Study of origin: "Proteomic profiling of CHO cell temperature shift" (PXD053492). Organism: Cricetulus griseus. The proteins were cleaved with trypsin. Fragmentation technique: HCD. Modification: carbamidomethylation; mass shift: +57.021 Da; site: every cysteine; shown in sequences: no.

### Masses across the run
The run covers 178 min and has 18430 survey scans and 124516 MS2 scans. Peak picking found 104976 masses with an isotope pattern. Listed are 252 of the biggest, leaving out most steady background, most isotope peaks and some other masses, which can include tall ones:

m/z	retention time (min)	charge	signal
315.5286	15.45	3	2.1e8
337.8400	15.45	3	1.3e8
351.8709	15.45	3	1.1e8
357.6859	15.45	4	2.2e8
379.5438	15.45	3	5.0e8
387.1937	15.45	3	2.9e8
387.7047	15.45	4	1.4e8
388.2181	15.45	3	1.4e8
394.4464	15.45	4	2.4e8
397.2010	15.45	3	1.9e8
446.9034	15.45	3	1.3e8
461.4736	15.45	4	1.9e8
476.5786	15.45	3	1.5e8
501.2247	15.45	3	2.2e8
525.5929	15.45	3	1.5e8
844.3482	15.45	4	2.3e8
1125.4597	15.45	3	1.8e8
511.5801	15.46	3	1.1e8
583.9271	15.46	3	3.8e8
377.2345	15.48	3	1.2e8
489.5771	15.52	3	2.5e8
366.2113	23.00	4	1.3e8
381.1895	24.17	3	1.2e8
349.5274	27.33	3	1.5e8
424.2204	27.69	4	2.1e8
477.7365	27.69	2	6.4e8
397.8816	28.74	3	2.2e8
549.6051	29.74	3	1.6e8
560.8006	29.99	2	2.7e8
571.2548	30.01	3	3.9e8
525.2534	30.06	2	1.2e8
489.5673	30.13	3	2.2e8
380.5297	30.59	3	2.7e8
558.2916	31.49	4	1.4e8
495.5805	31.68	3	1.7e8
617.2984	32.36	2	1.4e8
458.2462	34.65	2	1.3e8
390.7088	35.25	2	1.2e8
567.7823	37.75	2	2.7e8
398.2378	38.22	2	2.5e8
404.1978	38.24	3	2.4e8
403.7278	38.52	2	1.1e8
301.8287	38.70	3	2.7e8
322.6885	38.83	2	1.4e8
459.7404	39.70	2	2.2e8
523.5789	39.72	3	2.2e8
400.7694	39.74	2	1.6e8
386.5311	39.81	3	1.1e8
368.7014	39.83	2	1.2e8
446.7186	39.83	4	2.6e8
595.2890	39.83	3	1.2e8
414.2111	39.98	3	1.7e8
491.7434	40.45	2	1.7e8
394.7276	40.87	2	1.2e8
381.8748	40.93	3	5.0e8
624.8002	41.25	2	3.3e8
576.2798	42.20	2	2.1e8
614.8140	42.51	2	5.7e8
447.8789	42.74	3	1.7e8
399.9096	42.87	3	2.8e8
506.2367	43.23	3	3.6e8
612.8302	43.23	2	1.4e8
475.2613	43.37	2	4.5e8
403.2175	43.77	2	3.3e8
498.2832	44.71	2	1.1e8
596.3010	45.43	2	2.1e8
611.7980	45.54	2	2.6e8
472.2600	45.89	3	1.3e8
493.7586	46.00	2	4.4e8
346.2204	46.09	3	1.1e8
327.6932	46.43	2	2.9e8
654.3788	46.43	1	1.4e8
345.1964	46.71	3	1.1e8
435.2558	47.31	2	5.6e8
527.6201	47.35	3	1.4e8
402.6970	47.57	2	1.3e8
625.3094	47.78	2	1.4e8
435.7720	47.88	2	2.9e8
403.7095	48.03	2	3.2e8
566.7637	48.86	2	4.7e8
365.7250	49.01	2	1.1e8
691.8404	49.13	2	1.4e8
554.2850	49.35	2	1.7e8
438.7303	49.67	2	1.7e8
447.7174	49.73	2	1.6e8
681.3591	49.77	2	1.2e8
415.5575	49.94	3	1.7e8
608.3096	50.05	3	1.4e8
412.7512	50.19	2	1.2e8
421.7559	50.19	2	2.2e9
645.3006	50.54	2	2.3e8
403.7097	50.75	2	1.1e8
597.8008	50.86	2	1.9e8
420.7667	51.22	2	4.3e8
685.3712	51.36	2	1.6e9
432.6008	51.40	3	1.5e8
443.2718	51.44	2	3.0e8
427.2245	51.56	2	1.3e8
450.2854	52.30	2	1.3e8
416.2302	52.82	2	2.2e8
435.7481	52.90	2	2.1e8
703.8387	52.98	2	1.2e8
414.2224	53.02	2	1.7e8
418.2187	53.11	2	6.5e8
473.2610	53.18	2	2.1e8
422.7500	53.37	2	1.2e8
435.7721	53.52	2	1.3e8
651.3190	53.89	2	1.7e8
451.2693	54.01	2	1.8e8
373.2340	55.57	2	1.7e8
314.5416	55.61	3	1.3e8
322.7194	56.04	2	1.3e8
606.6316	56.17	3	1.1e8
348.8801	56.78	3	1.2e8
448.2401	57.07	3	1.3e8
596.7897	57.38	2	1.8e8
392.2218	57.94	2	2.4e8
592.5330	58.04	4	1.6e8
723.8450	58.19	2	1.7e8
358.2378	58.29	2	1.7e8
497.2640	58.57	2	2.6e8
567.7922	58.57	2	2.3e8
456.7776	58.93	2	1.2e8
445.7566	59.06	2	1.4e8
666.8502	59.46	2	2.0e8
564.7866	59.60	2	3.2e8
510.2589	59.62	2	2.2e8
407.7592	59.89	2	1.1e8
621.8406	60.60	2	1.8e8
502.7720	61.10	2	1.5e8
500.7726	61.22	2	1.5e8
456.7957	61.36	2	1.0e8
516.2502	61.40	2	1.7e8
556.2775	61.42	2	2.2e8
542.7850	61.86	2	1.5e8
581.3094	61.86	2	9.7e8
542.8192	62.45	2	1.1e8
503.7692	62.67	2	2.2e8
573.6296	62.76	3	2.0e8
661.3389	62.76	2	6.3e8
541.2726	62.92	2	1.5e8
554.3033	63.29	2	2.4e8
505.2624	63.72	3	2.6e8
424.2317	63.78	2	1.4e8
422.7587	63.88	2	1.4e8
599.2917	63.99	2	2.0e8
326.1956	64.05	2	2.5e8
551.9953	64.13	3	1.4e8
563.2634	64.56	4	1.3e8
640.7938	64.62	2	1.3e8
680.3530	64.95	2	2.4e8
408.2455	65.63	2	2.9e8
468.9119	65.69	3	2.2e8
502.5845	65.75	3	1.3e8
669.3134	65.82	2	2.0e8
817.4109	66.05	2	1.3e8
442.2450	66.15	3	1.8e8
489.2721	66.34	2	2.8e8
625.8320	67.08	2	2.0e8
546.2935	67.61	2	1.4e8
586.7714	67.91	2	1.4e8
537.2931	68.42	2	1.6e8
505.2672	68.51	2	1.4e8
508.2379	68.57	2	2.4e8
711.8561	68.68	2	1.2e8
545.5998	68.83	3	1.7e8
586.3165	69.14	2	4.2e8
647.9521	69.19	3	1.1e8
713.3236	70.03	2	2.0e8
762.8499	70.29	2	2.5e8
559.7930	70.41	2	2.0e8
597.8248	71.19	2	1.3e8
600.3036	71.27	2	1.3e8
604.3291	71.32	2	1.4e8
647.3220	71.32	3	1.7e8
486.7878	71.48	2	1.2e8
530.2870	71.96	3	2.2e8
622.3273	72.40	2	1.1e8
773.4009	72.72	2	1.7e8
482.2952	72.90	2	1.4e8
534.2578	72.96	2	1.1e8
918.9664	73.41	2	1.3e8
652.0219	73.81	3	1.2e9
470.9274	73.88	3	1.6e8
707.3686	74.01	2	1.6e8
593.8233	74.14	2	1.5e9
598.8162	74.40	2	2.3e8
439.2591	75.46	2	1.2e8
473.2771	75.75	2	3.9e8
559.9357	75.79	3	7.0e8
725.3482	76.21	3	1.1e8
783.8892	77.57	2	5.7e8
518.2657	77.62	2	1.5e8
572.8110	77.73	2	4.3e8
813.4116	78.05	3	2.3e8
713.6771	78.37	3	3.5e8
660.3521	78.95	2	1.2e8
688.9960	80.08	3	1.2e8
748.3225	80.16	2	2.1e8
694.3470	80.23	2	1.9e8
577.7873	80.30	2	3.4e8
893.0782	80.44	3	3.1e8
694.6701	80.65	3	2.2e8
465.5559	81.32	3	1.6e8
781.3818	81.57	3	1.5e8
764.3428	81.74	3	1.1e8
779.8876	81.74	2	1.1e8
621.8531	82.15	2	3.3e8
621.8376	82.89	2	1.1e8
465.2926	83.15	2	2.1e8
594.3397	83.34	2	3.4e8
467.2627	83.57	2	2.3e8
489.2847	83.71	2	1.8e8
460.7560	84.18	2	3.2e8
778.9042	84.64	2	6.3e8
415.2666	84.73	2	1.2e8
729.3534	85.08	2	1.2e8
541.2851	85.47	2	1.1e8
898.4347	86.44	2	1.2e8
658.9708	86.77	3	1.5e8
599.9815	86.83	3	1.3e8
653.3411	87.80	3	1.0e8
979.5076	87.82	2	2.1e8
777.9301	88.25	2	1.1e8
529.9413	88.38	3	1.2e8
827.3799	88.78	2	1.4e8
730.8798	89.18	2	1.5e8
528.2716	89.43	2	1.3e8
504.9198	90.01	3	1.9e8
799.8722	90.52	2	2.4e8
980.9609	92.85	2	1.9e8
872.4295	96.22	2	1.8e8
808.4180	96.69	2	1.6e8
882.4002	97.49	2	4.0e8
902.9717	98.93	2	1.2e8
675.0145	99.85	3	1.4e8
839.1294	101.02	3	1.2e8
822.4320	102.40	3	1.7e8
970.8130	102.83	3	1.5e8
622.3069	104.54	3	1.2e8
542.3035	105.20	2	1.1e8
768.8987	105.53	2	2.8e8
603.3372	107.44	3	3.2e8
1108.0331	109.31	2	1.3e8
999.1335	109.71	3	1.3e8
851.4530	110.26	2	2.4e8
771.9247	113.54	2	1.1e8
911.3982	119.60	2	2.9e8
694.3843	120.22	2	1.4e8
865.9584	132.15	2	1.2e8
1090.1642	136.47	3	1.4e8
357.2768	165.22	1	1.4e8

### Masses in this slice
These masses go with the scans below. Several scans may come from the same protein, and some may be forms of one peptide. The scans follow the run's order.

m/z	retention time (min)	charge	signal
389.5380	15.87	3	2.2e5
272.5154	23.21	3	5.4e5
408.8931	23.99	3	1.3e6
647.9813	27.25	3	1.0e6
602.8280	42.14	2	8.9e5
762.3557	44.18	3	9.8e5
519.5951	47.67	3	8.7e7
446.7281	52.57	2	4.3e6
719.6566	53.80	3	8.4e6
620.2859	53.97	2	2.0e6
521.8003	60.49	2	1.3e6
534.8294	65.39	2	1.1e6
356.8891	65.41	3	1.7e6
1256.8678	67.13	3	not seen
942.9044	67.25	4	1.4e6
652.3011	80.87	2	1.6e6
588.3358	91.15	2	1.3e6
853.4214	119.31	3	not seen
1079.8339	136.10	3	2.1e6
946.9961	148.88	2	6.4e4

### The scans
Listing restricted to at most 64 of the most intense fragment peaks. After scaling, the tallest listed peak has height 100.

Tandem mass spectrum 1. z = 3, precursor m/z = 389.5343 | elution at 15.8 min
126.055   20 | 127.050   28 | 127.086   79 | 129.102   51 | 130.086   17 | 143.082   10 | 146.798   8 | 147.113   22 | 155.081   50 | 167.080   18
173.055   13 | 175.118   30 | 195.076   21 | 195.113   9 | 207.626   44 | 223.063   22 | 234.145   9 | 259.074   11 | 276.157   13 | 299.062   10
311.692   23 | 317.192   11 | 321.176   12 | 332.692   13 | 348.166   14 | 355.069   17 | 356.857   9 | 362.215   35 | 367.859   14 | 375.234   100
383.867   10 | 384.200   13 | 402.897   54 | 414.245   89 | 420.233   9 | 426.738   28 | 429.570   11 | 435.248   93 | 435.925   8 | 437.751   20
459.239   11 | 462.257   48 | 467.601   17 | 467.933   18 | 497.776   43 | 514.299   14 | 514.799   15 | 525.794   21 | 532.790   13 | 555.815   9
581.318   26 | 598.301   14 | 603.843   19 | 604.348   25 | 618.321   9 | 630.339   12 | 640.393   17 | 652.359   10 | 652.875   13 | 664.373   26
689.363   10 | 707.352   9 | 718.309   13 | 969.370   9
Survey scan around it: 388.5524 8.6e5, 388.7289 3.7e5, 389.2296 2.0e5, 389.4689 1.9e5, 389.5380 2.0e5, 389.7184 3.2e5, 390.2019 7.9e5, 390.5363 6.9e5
Candidates: {"GDAAETPPRPR": "high"}
Marked peaks: 175.118 = y1, 311.692 = y5++, 362.215 = y6++, 426.738 = y7++, 462.257 = y8++, 497.776 = y9++, 173.055 = b2

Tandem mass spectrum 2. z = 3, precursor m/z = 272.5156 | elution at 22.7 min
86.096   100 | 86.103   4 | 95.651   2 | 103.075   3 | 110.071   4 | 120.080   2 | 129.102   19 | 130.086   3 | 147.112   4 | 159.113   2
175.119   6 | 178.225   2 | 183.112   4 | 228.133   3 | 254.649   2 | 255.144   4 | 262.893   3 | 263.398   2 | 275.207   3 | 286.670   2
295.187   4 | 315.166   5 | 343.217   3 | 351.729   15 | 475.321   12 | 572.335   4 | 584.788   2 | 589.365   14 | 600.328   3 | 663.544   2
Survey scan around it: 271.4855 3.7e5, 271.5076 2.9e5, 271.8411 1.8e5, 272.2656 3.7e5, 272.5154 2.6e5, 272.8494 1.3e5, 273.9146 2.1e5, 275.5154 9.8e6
Candidates: {"ILNSLKK": "fairly high"}
Marked peaks: 147.112 = y1, 275.207 = y2, 475.321 = y4, 159.113 = y4+++, 589.365 = y5, 295.187 = y5++, 351.729 = y6++, 129.102 = y1-H2O, 130.086 = y1-NH3, 572.335 = y5-NH3, 286.670 = y5-NH3++, 343.217 = y6-NH3++, 228.133 = LN internal, 315.166 = LNS internal, 86.096 = immonium L/I

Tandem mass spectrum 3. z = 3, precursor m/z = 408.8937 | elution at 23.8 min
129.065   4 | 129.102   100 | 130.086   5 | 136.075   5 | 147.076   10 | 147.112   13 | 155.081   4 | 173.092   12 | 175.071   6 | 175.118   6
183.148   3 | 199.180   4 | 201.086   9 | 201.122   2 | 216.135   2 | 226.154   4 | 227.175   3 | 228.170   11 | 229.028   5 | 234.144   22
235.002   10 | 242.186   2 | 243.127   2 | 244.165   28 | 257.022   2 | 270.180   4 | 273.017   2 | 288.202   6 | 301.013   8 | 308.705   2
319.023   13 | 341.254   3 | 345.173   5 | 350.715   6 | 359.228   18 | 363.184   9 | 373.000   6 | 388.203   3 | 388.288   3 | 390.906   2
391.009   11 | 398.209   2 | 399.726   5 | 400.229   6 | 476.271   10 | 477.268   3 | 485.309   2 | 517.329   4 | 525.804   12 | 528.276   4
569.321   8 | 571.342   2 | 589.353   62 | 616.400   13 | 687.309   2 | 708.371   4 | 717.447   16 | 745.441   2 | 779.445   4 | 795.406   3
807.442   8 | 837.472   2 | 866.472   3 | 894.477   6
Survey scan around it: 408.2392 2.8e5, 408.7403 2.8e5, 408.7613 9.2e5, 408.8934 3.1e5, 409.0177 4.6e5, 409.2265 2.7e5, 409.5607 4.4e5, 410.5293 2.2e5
Candidates: {"SSGRPPSAAAVPK": "high"}
Marked peaks: 147.112 = y1, 244.165 = y2, 485.309 = y5, 837.472 = y9, 525.804 = y11++, 569.321 = y12++, 175.071 = b2, 243.127 = b5++, 129.102 = y1-H2O, 130.086 = y1-NH3, 226.154 = y2-H2O, 147.076 = a2
Likely also present: VKLIESK (2+), giving 228.170 = b2, 234.144 = y2, 341.254 = b3, 363.184 = y3, 476.271 = y4, 589.353 = y5, 717.447 = y6

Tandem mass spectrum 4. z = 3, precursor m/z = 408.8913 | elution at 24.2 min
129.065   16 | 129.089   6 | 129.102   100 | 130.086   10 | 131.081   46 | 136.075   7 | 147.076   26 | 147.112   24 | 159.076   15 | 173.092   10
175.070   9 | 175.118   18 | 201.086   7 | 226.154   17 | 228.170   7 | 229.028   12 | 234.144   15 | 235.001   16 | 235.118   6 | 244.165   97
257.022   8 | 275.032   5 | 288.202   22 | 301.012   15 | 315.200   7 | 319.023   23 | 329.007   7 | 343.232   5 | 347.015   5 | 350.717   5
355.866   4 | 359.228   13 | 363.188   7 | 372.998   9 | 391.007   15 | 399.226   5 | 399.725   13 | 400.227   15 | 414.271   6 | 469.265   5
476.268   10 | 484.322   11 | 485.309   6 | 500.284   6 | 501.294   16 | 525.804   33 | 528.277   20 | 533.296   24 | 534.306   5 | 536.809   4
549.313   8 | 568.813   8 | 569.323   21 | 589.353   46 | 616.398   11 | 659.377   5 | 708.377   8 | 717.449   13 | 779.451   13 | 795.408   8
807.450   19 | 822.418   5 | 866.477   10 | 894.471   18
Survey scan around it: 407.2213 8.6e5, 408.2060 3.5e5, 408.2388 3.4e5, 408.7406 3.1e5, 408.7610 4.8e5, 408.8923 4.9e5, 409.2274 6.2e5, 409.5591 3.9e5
The same precursor as scan 3 and at about the same time. Shared peaks include that scan's b2, y1, y2, y5, y11++ and y12++.
Candidates: {"SSGRPPSAAAVPK": "high"}
Marked peaks: 147.112 = y1, 244.165 = y2, 343.232 = y3, 414.271 = y4, 485.309 = y5, 525.804 = y11++, 569.323 = y12++, 175.070 = b2, 129.102 = y1-H2O, 130.086 = y1-NH3, 226.154 = y2-H2O, 147.076 = a2

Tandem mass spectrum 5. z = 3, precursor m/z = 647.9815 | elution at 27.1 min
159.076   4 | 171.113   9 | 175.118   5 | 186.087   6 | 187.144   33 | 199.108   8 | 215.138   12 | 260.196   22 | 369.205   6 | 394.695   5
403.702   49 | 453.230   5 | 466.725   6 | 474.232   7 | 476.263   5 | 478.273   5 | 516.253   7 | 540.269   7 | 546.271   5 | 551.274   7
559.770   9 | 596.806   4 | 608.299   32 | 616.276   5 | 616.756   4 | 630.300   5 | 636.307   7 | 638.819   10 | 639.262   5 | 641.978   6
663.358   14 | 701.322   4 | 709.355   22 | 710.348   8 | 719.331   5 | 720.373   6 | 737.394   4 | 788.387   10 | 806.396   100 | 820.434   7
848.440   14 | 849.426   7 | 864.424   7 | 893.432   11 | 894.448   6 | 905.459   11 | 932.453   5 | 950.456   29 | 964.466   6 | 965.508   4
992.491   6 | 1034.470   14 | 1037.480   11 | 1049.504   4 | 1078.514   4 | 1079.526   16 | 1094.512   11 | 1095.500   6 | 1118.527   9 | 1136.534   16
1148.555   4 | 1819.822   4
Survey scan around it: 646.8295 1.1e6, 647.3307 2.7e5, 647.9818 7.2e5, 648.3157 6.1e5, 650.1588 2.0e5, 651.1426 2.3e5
Candidates: {"GLVHAGQGQGSGSPTGTSSTR": "high"}
Marked peaks: 175.118 = y1, 551.274 = y5, 608.299 = y6, 709.355 = y7, 806.396 = y8, 403.702 = y8++, 893.432 = y9, 950.456 = y10, 1037.480 = y11, 1094.512 = y12, 171.113 = b2, 478.273 = b5, 663.358 = b7, 720.373 = b8, 848.440 = b9, 905.459 = b10, 453.230 = b10++, 992.491 = b11, 1049.504 = b12, 1136.534 = b13, 788.387 = y8-H2O, 394.695 = y8-H2O++, 932.453 = y10-H2O, 466.725 = y10-H2O++, 516.253 = b12-H2O++, 1118.527 = b13-H2O, 559.770 = b13-H2O++, 641.978 = prec-H2O+++, 159.076 = TG internal, 186.087 = GQ internal, 199.108 = PT internal

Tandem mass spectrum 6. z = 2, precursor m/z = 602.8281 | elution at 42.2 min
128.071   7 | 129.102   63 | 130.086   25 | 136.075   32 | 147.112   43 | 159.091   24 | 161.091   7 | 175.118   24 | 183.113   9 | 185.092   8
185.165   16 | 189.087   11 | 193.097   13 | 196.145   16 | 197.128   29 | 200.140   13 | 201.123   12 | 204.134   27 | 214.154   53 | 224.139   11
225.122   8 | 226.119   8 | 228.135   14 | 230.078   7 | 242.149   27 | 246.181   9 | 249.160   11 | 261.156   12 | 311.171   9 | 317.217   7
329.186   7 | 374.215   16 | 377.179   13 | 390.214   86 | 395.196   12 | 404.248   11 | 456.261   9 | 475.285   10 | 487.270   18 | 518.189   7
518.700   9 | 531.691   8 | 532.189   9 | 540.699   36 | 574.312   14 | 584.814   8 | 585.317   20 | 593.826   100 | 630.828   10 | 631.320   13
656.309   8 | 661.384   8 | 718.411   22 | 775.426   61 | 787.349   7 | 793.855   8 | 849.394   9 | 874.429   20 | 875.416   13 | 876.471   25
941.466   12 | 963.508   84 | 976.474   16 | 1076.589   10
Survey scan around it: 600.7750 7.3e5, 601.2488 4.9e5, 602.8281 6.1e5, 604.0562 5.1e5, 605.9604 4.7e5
Candidates: {"QLSTGGSVASAVK": "high"}
Marked peaks: 147.112 = y1, 246.181 = y2, 317.217 = y3, 404.248 = y4, 475.285 = y5, 661.384 = y7, 718.411 = y8, 775.426 = y9, 876.471 = y10, 963.508 = y11, 1076.589 = y12, 242.149 = b2, 129.102 = y1-H2O, 130.086 = y1-NH3, 224.139 = b2-H2O, 225.122 = b2-NH3, 311.171 = b3-H2O, 941.466 = b11-H2O, 214.154 = a2, 593.826 = prec-H2O++, 161.091 = ST-CO internal, 183.113 = LS-H2O internal, 189.087 = ST internal, 201.123 = LS internal

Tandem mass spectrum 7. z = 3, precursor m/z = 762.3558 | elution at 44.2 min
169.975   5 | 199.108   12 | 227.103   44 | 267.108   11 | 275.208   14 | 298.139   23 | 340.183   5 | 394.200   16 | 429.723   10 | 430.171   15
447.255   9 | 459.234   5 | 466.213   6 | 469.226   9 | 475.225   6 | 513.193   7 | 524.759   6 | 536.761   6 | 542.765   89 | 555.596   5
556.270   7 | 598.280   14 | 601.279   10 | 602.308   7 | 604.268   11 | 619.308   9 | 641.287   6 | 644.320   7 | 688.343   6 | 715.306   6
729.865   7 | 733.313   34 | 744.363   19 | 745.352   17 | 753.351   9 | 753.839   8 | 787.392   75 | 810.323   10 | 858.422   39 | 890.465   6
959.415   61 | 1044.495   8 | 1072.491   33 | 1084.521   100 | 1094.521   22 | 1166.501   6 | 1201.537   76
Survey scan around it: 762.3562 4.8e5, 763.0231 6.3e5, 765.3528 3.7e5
Candidates: {"KSCVEEPELEPEAPAGDGDKK": "high"}
Marked peaks: 275.208 = y2, 447.255 = y4, 619.308 = y6, 787.392 = y8, 394.200 = y8++, 858.422 = y9, 429.723 = y9++, 1084.521 = y11, 542.765 = y11++, 475.225 = b4, 604.268 = b5, 733.313 = b6, 959.415 = b8, 1072.491 = b9, 536.761 = b9++, 1201.537 = b10, 601.279 = b10++, 598.280 = y12-H2O++, 199.108 = b2-NH3, 715.306 = b6-H2O, 641.287 = b11-NH3++, 1044.495 = a9, 227.103 = EP internal, 298.139 = PEA internal, 340.183 = PEL internal, 469.226 = EPEL internal, 513.193 = PAGDGD internal

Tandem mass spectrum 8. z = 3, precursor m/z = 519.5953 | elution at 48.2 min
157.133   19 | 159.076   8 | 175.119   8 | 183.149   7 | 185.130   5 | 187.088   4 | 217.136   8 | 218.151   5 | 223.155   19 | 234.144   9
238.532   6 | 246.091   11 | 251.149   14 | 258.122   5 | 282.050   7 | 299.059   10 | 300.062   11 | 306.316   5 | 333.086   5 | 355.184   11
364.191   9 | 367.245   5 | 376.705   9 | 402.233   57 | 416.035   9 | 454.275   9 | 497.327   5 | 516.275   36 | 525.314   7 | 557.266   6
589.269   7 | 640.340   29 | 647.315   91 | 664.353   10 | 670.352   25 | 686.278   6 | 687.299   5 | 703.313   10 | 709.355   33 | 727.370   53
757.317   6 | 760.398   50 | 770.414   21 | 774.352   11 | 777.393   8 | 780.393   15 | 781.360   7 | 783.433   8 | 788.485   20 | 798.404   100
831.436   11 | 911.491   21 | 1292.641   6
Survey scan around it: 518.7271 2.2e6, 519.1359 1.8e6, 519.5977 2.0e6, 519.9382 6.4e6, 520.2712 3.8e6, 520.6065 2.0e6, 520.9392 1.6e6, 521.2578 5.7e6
Candidates: unassigned

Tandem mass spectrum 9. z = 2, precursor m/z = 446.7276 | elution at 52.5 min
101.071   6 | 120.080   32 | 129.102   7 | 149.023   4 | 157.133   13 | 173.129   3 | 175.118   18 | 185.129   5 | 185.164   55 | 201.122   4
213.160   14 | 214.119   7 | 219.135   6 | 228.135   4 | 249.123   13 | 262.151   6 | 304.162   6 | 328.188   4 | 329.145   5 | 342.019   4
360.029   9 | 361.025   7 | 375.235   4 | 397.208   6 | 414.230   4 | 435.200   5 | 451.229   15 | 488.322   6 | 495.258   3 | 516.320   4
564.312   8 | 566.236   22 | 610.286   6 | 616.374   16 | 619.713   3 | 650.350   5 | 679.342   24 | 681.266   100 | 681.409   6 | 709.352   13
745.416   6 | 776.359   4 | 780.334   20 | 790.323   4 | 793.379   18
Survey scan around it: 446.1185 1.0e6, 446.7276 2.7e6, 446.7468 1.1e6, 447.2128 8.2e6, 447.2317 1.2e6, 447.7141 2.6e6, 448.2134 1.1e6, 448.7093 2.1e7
Candidates: {"VNDSKSSR": "high"}
Marked peaks: 175.118 = y1, 262.151 = y2, 564.312 = y5, 679.342 = y6, 793.379 = y7, 214.119 = b2, 329.145 = b3, 776.359 = y7-NH3
Likely also present: LVDMMER (2+), giving 213.160 = b2, 304.162 = y2, 328.188 = b3, 435.200 = y3, 681.266 = y5, 780.334 = y6

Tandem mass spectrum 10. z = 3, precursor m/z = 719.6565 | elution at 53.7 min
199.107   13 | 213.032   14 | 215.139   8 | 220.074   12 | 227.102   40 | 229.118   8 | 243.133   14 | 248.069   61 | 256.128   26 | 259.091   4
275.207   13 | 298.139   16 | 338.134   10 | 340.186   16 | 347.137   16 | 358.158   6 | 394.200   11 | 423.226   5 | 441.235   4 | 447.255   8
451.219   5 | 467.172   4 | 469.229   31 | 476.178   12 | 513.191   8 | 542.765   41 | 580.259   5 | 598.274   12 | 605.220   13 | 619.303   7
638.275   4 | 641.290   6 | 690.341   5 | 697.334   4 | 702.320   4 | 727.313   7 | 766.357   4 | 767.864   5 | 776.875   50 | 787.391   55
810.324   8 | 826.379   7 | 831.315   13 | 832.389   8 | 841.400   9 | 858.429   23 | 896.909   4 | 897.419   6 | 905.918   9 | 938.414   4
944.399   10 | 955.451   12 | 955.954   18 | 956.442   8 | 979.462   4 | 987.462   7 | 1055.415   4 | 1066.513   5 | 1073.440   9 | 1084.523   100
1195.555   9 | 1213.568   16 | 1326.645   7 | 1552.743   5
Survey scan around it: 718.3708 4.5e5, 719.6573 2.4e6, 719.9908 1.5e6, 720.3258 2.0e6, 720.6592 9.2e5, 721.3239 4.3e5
Compared with scan 7, the neutral mass is about 128.10 Da lighter. Shared peaks include scan 7's y2, y4, y6, y8, y8++, y9, y11 and y11++. Shifted by that mass: scan 7's b4 to 347.137 (b3 here), b5 to 476.178 (b4 here), b6 to 605.220 (b5 here), b8 to 831.315 (b7 here), b9 to 944.399 (b8 here).
Candidates: {"SCVEEPELEPEAPAGDGDKK": "high"}
Marked peaks: 275.207 = y2, 447.255 = y4, 619.303 = y6, 690.341 = y7, 787.391 = y8, 394.200 = y8++, 858.429 = y9, 987.462 = y10, 1084.523 = y11, 542.765 = y11++, 1213.568 = y12, 1326.645 = y13, 1552.743 = y15, 776.875 = y15++, 841.400 = y16++, 905.918 = y17++, 955.451 = y18++, 248.069 = b2, 347.137 = b3, 476.178 = b4, 605.220 = b5, 831.315 = b7, 944.399 = b8, 1073.440 = b9, 1066.513 = y11-H2O, 1195.555 = y12-H2O, 767.864 = y15-H2O++, 832.389 = y16-H2O++, 896.909 = y17-H2O++, 220.074 = a2, 199.107 = EP-CO internal, 215.139 = EL-CO internal, 227.102 = EP internal, 229.118 = VE internal, 243.133 = EL internal, 259.091 = EE internal, 298.139 = PEA internal, 340.186 = PEL internal, 358.158 = VEE internal, 469.229 = EPEL internal, 513.191 = PAGDGD internal, 897.419 = y17-H2O++ M+1, 955.954 = y18++ M+1

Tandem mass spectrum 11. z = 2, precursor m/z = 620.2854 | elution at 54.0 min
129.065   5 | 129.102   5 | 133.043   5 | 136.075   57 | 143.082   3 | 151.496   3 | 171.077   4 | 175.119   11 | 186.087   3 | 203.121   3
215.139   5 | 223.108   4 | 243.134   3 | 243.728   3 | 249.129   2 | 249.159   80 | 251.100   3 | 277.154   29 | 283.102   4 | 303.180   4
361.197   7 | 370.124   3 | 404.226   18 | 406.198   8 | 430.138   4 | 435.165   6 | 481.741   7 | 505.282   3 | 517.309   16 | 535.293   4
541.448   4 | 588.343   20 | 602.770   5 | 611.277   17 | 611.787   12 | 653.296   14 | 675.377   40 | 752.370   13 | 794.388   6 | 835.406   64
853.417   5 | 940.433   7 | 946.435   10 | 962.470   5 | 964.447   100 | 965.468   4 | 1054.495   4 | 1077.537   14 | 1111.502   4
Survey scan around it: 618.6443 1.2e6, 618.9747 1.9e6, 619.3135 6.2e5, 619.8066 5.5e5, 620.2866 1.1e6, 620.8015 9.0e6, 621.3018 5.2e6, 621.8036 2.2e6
Candidates: {"QGNSTVYEWR": "high"}
Marked peaks: 175.119 = y1, 361.197 = y2, 653.296 = y4, 752.370 = y5, 853.417 = y6, 1054.495 = y8, 1111.502 = y9, 186.087 = b2, 835.406 = y6-H2O, 283.102 = b3-NH3, 611.277 = prec-H2O++, 136.075 = immonium Y
Likely also present: YLECSALTQR (2+), giving 277.154 = b2, 404.226 = y3, 406.198 = b3, 517.309 = y4, 588.343 = y5, 675.377 = y6, 964.447 = y8, 1077.537 = y9

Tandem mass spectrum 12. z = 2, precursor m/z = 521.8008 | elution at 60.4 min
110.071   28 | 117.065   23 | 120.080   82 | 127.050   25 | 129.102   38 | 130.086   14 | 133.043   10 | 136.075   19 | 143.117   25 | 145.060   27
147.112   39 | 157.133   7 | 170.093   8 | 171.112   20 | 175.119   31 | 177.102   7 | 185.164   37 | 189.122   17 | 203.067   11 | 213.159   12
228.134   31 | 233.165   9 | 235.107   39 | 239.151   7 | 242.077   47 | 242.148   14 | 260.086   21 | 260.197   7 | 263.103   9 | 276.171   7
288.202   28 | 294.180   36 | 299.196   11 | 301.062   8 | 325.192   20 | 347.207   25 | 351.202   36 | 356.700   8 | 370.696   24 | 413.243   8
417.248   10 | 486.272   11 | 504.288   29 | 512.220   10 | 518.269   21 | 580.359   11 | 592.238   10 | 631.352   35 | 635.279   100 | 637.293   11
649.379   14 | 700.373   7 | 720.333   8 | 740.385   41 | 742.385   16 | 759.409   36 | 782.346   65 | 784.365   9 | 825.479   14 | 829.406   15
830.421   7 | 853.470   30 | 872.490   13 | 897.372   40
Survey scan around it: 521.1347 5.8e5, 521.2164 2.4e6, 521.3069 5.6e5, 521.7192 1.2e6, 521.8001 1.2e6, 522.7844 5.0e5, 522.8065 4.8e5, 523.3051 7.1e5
Candidates: {"GLLQLNQTR": "fairly high"}
Marked peaks: 175.119 = y1, 276.171 = y2, 518.269 = y4, 631.352 = y5, 759.409 = y6, 872.490 = y7, 171.112 = b2, 742.385 = y6-NH3, 143.117 = a2

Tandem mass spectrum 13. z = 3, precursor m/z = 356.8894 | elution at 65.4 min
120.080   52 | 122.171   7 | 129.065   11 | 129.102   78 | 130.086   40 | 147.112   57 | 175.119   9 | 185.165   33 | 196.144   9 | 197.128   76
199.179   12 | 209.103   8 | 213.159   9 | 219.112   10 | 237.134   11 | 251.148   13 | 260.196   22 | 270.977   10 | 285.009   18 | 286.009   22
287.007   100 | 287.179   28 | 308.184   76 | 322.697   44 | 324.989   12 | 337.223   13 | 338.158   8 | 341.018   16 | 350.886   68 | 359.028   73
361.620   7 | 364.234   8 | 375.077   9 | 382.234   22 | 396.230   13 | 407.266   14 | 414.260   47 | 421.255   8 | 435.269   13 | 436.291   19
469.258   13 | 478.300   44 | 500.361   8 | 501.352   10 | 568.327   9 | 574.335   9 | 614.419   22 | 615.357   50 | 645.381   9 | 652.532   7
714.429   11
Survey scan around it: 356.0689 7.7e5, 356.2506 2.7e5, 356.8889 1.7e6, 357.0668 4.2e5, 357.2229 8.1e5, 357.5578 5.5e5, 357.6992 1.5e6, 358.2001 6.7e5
Candidates: {"QLLVHAFIK": "high"}
Marked peaks: 147.112 = y1, 260.196 = y2, 407.266 = y3, 478.300 = y4, 615.357 = y5, 308.184 = y5++, 714.429 = y6, 414.260 = y7++, 129.102 = y1-H2O, 130.086 = y1-NH3, 337.223 = b3-H2O, 436.291 = b4-H2O, 574.335 = b5-NH3, 287.179 = b5-H2O++, 322.697 = b6-H2O++, 396.230 = b7-H2O++, 350.886 = prec-H2O+++, 185.165 = LV-CO internal, 209.103 = HA internal, 213.159 = LV internal, 219.112 = AF internal, 237.134 = VH internal, 421.255 = LVHA internal, 469.258 = HAFI internal, 120.080 = immonium F

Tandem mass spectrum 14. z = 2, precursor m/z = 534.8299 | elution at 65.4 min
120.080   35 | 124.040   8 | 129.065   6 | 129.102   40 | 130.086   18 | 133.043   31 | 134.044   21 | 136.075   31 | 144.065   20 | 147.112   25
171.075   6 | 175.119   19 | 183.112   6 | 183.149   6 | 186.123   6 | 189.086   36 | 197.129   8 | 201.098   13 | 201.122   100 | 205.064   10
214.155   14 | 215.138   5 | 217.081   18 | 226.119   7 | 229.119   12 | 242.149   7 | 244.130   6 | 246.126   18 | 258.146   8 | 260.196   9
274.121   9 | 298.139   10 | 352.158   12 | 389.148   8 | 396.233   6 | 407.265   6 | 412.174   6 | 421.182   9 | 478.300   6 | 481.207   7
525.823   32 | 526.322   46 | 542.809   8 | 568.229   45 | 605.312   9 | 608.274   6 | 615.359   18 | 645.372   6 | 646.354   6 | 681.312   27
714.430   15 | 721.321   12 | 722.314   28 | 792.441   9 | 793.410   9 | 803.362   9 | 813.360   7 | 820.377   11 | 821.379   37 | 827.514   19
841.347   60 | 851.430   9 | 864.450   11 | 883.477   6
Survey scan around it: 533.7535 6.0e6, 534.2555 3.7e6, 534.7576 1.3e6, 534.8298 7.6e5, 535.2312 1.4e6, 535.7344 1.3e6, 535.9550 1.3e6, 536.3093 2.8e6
The same neutral mass as scan 13, at another charge and at about the same time. Shared peaks include that scan's y1, y2, y3, y4, y5 and y6.
Candidates: {"QLLVHAFIK": "high"}
Marked peaks: 147.112 = y1, 260.196 = y2, 407.265 = y3, 478.300 = y4, 615.359 = y5, 714.430 = y6, 827.514 = y7, 242.149 = b2, 129.102 = y1-H2O, 130.086 = y1-NH3, 645.372 = b6-NH3, 792.441 = b7-NH3, 396.233 = b7-H2O++, 214.155 = a2, 525.823 = prec-H2O++, 526.322 = prec-NH3++, 120.080 = immonium F

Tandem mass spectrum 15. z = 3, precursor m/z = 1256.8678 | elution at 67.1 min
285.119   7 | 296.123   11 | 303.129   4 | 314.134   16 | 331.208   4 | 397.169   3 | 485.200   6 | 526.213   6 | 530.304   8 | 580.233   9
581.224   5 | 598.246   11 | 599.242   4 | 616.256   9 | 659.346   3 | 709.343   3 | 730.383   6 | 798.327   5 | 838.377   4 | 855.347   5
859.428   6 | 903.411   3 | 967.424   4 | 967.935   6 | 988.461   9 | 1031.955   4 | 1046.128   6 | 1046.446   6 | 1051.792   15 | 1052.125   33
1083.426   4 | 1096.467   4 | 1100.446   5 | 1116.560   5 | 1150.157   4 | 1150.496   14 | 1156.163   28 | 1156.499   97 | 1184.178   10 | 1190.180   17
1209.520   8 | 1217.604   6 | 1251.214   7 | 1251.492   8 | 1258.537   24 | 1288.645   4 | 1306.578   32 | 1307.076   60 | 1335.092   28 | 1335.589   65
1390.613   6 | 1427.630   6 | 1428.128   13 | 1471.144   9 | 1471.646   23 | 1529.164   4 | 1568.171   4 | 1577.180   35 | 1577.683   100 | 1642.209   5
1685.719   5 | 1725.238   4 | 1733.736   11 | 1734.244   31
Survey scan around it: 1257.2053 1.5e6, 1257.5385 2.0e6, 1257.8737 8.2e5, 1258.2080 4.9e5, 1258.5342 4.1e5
Candidates: {"NSTPSEPDSGQGPPPEEEEEEEEATKEEAEAQGVR": "high"}
Marked peaks: 331.208 = y3, 530.304 = y5, 659.346 = y6, 730.383 = y7, 859.428 = y8, 988.461 = y9, 1116.560 = y10, 1217.604 = y11, 1288.645 = y12, 709.343 = y13++, 967.424 = y17++, 1031.955 = y18++, 1096.467 = y19++, 1209.520 = y21++, 1306.578 = y23++, 1335.092 = y24++, 1427.630 = y26++, 1471.144 = y27++, 1577.180 = y29++, 1733.736 = y32++, 1156.163 = y32+++, 303.129 = b3, 616.256 = b6, 1100.446 = b11, 1577.683 = b16, 1390.613 = y25-NH3++, 1568.171 = y29-H2O++, 1725.238 = y32-NH3++, 285.119 = b3-H2O, 598.246 = b6-H2O, 1083.426 = b11-NH3, 1251.214 = prec-NH3+++, 296.123 = PSE-H2O internal, 314.134 = PSE internal, 485.200 = PDSGQ internal, 526.213 = PSEPD internal, 1156.499 = y32+++ M+1, 1307.076 = y23++ M+1, 1335.589 = y24++ M+1, 1428.128 = y26++ M+1, 1471.646 = y27++ M+1, 1734.244 = y32++ M+1

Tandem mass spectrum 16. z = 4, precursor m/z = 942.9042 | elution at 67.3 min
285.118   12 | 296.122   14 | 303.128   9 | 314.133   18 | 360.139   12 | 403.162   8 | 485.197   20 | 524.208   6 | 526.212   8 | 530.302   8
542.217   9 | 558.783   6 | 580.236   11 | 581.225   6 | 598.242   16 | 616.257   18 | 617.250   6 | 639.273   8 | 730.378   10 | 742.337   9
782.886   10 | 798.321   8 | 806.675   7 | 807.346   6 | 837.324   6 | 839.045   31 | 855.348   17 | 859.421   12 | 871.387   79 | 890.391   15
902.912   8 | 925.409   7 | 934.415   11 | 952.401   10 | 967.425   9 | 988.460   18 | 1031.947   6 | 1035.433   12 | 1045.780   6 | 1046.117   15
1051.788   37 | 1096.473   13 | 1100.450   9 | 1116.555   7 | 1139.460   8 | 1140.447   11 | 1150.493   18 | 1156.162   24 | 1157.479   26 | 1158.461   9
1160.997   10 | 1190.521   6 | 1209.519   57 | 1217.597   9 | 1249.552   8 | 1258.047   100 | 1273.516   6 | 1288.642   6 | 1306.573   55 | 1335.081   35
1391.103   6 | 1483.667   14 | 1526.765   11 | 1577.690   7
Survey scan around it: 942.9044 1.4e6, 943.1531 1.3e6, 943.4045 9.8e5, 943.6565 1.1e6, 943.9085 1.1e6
The same neutral mass as scan 15, in a different charge state and at about the same time. Shared peaks include that scan's y12, y17++, y18++, y19++, y21++, y23++, y24++ and y32+++.
Candidates: {"NSTPSEPDSGQGPPPEEEEEEEEATKEEAEAQGVR": "high"}
Marked peaks: 530.302 = y5, 730.378 = y7, 859.421 = y8, 988.460 = y9, 1116.555 = y10, 558.783 = y10++, 1217.597 = y11, 1288.642 = y12, 902.912 = y16++, 967.425 = y17++, 1031.947 = y18++, 1096.473 = y19++, 1160.997 = y20++, 1209.519 = y21++, 806.675 = y21+++, 1258.047 = y22++, 839.045 = y22+++, 1306.573 = y23++, 871.387 = y23+++, 1335.081 = y24++, 890.391 = y24+++, 1051.788 = y29+++, 1156.162 = y32+++, 303.128 = b3, 616.257 = b6, 1100.450 = b11, 1157.479 = b12, 1577.690 = b16, 1249.552 = y22-NH3++, 285.118 = b3-H2O, 598.242 = b6-H2O, 1139.460 = b12-H2O, 1140.447 = b12-NH3, 296.122 = PSE-H2O internal, 314.133 = PSE internal, 485.197 = PDSGQ internal, 526.212 = PSEPD internal, 542.217 = PDSGQG internal

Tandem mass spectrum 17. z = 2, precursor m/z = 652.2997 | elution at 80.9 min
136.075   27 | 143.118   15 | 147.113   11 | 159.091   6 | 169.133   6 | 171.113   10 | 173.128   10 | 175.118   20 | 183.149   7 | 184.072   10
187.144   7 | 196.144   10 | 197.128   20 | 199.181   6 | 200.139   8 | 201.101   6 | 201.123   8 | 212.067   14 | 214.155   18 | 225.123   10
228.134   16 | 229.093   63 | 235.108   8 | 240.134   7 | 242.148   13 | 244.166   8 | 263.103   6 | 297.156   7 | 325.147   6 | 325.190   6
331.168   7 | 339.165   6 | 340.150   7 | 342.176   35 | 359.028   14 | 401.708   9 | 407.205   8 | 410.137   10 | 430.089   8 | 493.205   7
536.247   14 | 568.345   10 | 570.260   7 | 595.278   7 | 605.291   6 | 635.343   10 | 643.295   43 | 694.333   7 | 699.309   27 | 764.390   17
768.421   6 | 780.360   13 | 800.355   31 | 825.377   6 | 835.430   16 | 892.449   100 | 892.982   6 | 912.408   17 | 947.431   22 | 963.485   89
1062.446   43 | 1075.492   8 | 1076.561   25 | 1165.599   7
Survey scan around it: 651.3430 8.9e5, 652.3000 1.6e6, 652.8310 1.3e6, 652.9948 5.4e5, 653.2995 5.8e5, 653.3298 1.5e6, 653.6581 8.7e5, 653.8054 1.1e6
Candidates: {"QLDFTYEMTR": "high"}
Marked peaks: 175.118 = y1, 407.205 = y3, 536.247 = y4, 699.309 = y5, 800.355 = y6, 947.431 = y7, 1062.446 = y8, 242.148 = b2, 605.291 = b5, 225.123 = b2-NH3, 339.165 = b3-H2O, 340.150 = b3-NH3, 214.155 = a2, 643.295 = prec-H2O++, 136.075 = immonium Y
Likely also present: NNLAGAEELFAR (2+), giving 229.093 = b2, 342.176 = b3, 635.343 = y5, 764.390 = y6, 835.430 = y7, 892.449 = y8, 963.485 = y9, 1076.561 = y10

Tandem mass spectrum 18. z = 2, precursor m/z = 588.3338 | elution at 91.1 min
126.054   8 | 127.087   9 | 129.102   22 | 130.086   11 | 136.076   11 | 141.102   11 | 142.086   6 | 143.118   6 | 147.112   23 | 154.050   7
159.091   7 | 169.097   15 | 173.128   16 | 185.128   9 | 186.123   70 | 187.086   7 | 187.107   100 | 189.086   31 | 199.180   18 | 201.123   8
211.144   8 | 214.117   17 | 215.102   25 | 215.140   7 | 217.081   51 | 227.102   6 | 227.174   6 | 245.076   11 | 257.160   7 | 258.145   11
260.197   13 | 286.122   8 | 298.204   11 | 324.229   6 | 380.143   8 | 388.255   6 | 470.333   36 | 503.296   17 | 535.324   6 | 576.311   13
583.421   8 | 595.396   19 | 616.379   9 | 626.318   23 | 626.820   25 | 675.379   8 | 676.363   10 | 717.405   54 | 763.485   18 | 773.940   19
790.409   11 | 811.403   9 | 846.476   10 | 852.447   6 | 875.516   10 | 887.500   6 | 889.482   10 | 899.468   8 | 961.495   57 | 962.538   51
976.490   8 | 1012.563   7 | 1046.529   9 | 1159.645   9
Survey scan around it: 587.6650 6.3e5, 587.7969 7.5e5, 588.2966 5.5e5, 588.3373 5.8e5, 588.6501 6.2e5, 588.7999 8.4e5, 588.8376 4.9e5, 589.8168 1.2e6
Candidates: {"NVSYEIPLLK": "high"}
Marked peaks: 147.112 = y1, 260.197 = y2, 470.333 = y4, 583.421 = y5, 875.516 = y7, 962.538 = y8, 214.117 = b2, 129.102 = y1-H2O, 130.086 = y1-NH3, 186.123 = a2, 324.229 = IPL internal, 380.143 = SYE internal, 136.076 = immonium Y

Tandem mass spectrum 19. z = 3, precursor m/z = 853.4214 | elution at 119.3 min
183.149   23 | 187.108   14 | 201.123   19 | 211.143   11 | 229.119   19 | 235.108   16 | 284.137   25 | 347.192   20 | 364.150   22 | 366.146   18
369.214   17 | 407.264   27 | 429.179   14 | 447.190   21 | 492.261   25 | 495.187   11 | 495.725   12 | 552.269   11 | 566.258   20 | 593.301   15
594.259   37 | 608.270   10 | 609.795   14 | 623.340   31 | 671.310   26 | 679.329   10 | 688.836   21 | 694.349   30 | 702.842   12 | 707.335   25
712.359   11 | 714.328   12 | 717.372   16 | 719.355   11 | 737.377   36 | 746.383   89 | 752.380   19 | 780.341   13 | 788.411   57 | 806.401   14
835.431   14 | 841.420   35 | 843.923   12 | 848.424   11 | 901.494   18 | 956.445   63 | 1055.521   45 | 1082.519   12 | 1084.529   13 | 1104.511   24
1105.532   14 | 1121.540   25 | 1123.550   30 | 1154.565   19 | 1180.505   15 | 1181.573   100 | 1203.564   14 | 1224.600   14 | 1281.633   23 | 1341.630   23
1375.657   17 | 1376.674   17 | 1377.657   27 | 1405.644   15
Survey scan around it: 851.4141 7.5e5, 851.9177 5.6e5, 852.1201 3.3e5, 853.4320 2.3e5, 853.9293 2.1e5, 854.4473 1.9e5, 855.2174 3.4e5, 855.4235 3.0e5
Candidates: {"QGDPNYHPVLPWVVDFTTPYGR": "fairly high"}
Marked peaks: 492.261 = y4, 593.301 = y5, 694.349 = y6, 841.420 = y7, 956.445 = y8, 1055.521 = y9, 1154.565 = y10, 719.355 = y12++, 1121.540 = b10, 609.795 = b11++, 702.842 = b12++, 752.380 = b13++, 1082.519 = b19++, 495.187 = b5-NH3, 495.725 = b9-H2O++, 1104.511 = b10-NH3, 552.269 = b10-H2O++, 364.150 = DFT internal, 407.264 = PVLP internal

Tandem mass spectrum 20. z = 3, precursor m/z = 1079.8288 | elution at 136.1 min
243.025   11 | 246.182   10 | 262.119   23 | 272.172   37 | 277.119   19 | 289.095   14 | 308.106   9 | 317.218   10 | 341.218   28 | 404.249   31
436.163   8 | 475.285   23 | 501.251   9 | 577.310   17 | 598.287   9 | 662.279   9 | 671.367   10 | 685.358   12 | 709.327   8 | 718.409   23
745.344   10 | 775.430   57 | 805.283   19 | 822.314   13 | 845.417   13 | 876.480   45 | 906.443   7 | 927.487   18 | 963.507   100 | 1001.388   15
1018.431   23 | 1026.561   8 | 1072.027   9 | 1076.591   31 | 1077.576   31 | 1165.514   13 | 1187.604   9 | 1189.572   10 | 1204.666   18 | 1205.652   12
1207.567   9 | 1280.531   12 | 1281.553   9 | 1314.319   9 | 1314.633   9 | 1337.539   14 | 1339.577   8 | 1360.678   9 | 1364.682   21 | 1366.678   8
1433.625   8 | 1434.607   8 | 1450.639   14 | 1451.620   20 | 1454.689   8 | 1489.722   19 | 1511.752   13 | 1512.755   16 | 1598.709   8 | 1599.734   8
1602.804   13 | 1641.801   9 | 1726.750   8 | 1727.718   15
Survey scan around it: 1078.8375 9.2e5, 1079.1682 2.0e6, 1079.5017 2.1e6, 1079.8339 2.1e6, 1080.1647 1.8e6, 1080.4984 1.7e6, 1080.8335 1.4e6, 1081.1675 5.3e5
Relative to scan 6, this peptide measures about 2032.82 Da heavier. Recurring here: scan 6's y3, y4, y5, y8, y9, y10, y11 and y12.
Candidates: {"FNVGEDCPVFDGLFEFCQLSTGGSVASAVK": "high"}
Marked peaks: 246.182 = y2, 317.218 = y3, 404.249 = y4, 475.285 = y5, 718.409 = y8, 775.430 = y9, 876.480 = y10, 963.507 = y11, 1076.591 = y12, 1204.666 = y13, 1364.682 = y14, 1511.752 = y15, 262.119 = b2, 662.279 = b6, 822.314 = b7, 1018.431 = b9, 1165.514 = b10, 1280.531 = b11, 1337.539 = b12, 1450.639 = b13, 1726.750 = b15, 1187.604 = y13-NH3, 805.283 = b7-NH3, 1001.388 = b9-NH3, 1433.625 = b13-NH3, 277.119 = FE internal, 289.095 = CQ internal, 308.106 = FC internal, 436.163 = FCQ internal, 1512.755 = y15 M+1

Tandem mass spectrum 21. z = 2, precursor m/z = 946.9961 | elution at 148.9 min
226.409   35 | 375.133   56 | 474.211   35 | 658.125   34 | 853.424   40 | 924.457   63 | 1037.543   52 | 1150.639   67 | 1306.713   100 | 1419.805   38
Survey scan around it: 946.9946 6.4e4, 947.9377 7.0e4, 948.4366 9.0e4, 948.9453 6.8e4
Candidates: {"DMQVLGVLLAEMVFATR": "fairly high"}
Marked peaks: 853.424 = y7, 924.457 = y8, 1037.543 = y9, 1150.639 = y10, 1306.713 = y12, 1419.805 = y13, 375.133 = b3

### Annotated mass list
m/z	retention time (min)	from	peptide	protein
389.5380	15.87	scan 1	GDAAETPPRPR	MAP2K1
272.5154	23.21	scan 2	ILNSLKK	Probable ATP-dependent RNA helicase DDX46 (G3H160)
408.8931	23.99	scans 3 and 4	SSGRPPSAAAVPK	Transmembrane protein 63b (A0A8C2N263)
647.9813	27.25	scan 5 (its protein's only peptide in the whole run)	GLVHAGQGQGSGSPTGTSSTR	Ccdc51 (rests on one peptide)
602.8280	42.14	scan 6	QLSTGGSVASAVK	Hdac1
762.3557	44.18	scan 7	KSCVEEPELEPEAPAGDGDKK	Hdgf
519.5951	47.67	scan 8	unknown	-
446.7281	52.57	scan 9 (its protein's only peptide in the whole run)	VNDSKSSR	Coagulation factor V (G3HYM2) (rests on one peptide)
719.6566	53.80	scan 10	SCVEEPELEPEAPAGDGDKK	Hdgf
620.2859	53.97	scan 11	QGNSTVYEWR	Cdk5rap3
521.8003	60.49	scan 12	GLLQLNQTR	trans-L-3-hydroxyproline dehydratase (A0A061I6S2)
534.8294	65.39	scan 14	QLLVHAFIK	MAP2K1
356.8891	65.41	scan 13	QLLVHAFIK	MAP2K1
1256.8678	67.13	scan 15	NSTPSEPDSGQGPPPEEEEEEEEATKEEAEAQGVR	Hdgf
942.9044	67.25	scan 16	NSTPSEPDSGQGPPPEEEEEEEEATKEEAEAQGVR	Hdgf
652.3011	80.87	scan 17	QLDFTYEMTR	Wdr81
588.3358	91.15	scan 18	NVSYEIPLLK	Cdk5rap3
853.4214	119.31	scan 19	QGDPNYHPVLPWVVDFTTPYGR	Wdr81
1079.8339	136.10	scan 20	FNVGEDCPVFDGLFEFCQLSTGGSVASAVK	Hdac1
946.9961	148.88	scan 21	DMQVLGVLLAEMVFATR	Wdr81

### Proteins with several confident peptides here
- Scans 1, 13 and 14: 2 peptides of Dual specificity mitogen-activated protein kinase kinase 1 (MAP2K1, Q63980). These scans cover residues 281-291 and 354-362 of its 393 residues.
- Scans 6 and 20: 2 peptides of Histone deacetylase 1 (Hdac1, G3H942). These scans cover residues 94-123 of its 482 residues.
- Scans 7, 10, 15 and 16: 3 peptides of Heparin binding growth factor (Hdgf, A0A8C2LZG3). These scans cover residues 106-126 and 198-232 of its 237 residues.
- Scans 11 and 18: 2 peptides of CDK5 regulatory subunit associated protein 3 (Cdk5rap3, A0A8C2LKA0). These scans cover residues 121-130 and 232-241 of its 502 residues.
- Scans 17, 19 and 21: 3 peptides of WD repeat-containing protein 81 (Wdr81, A0A9J7GD94). These scans cover residues 372-393, 410-419 and 766-782 of its 1945 residues.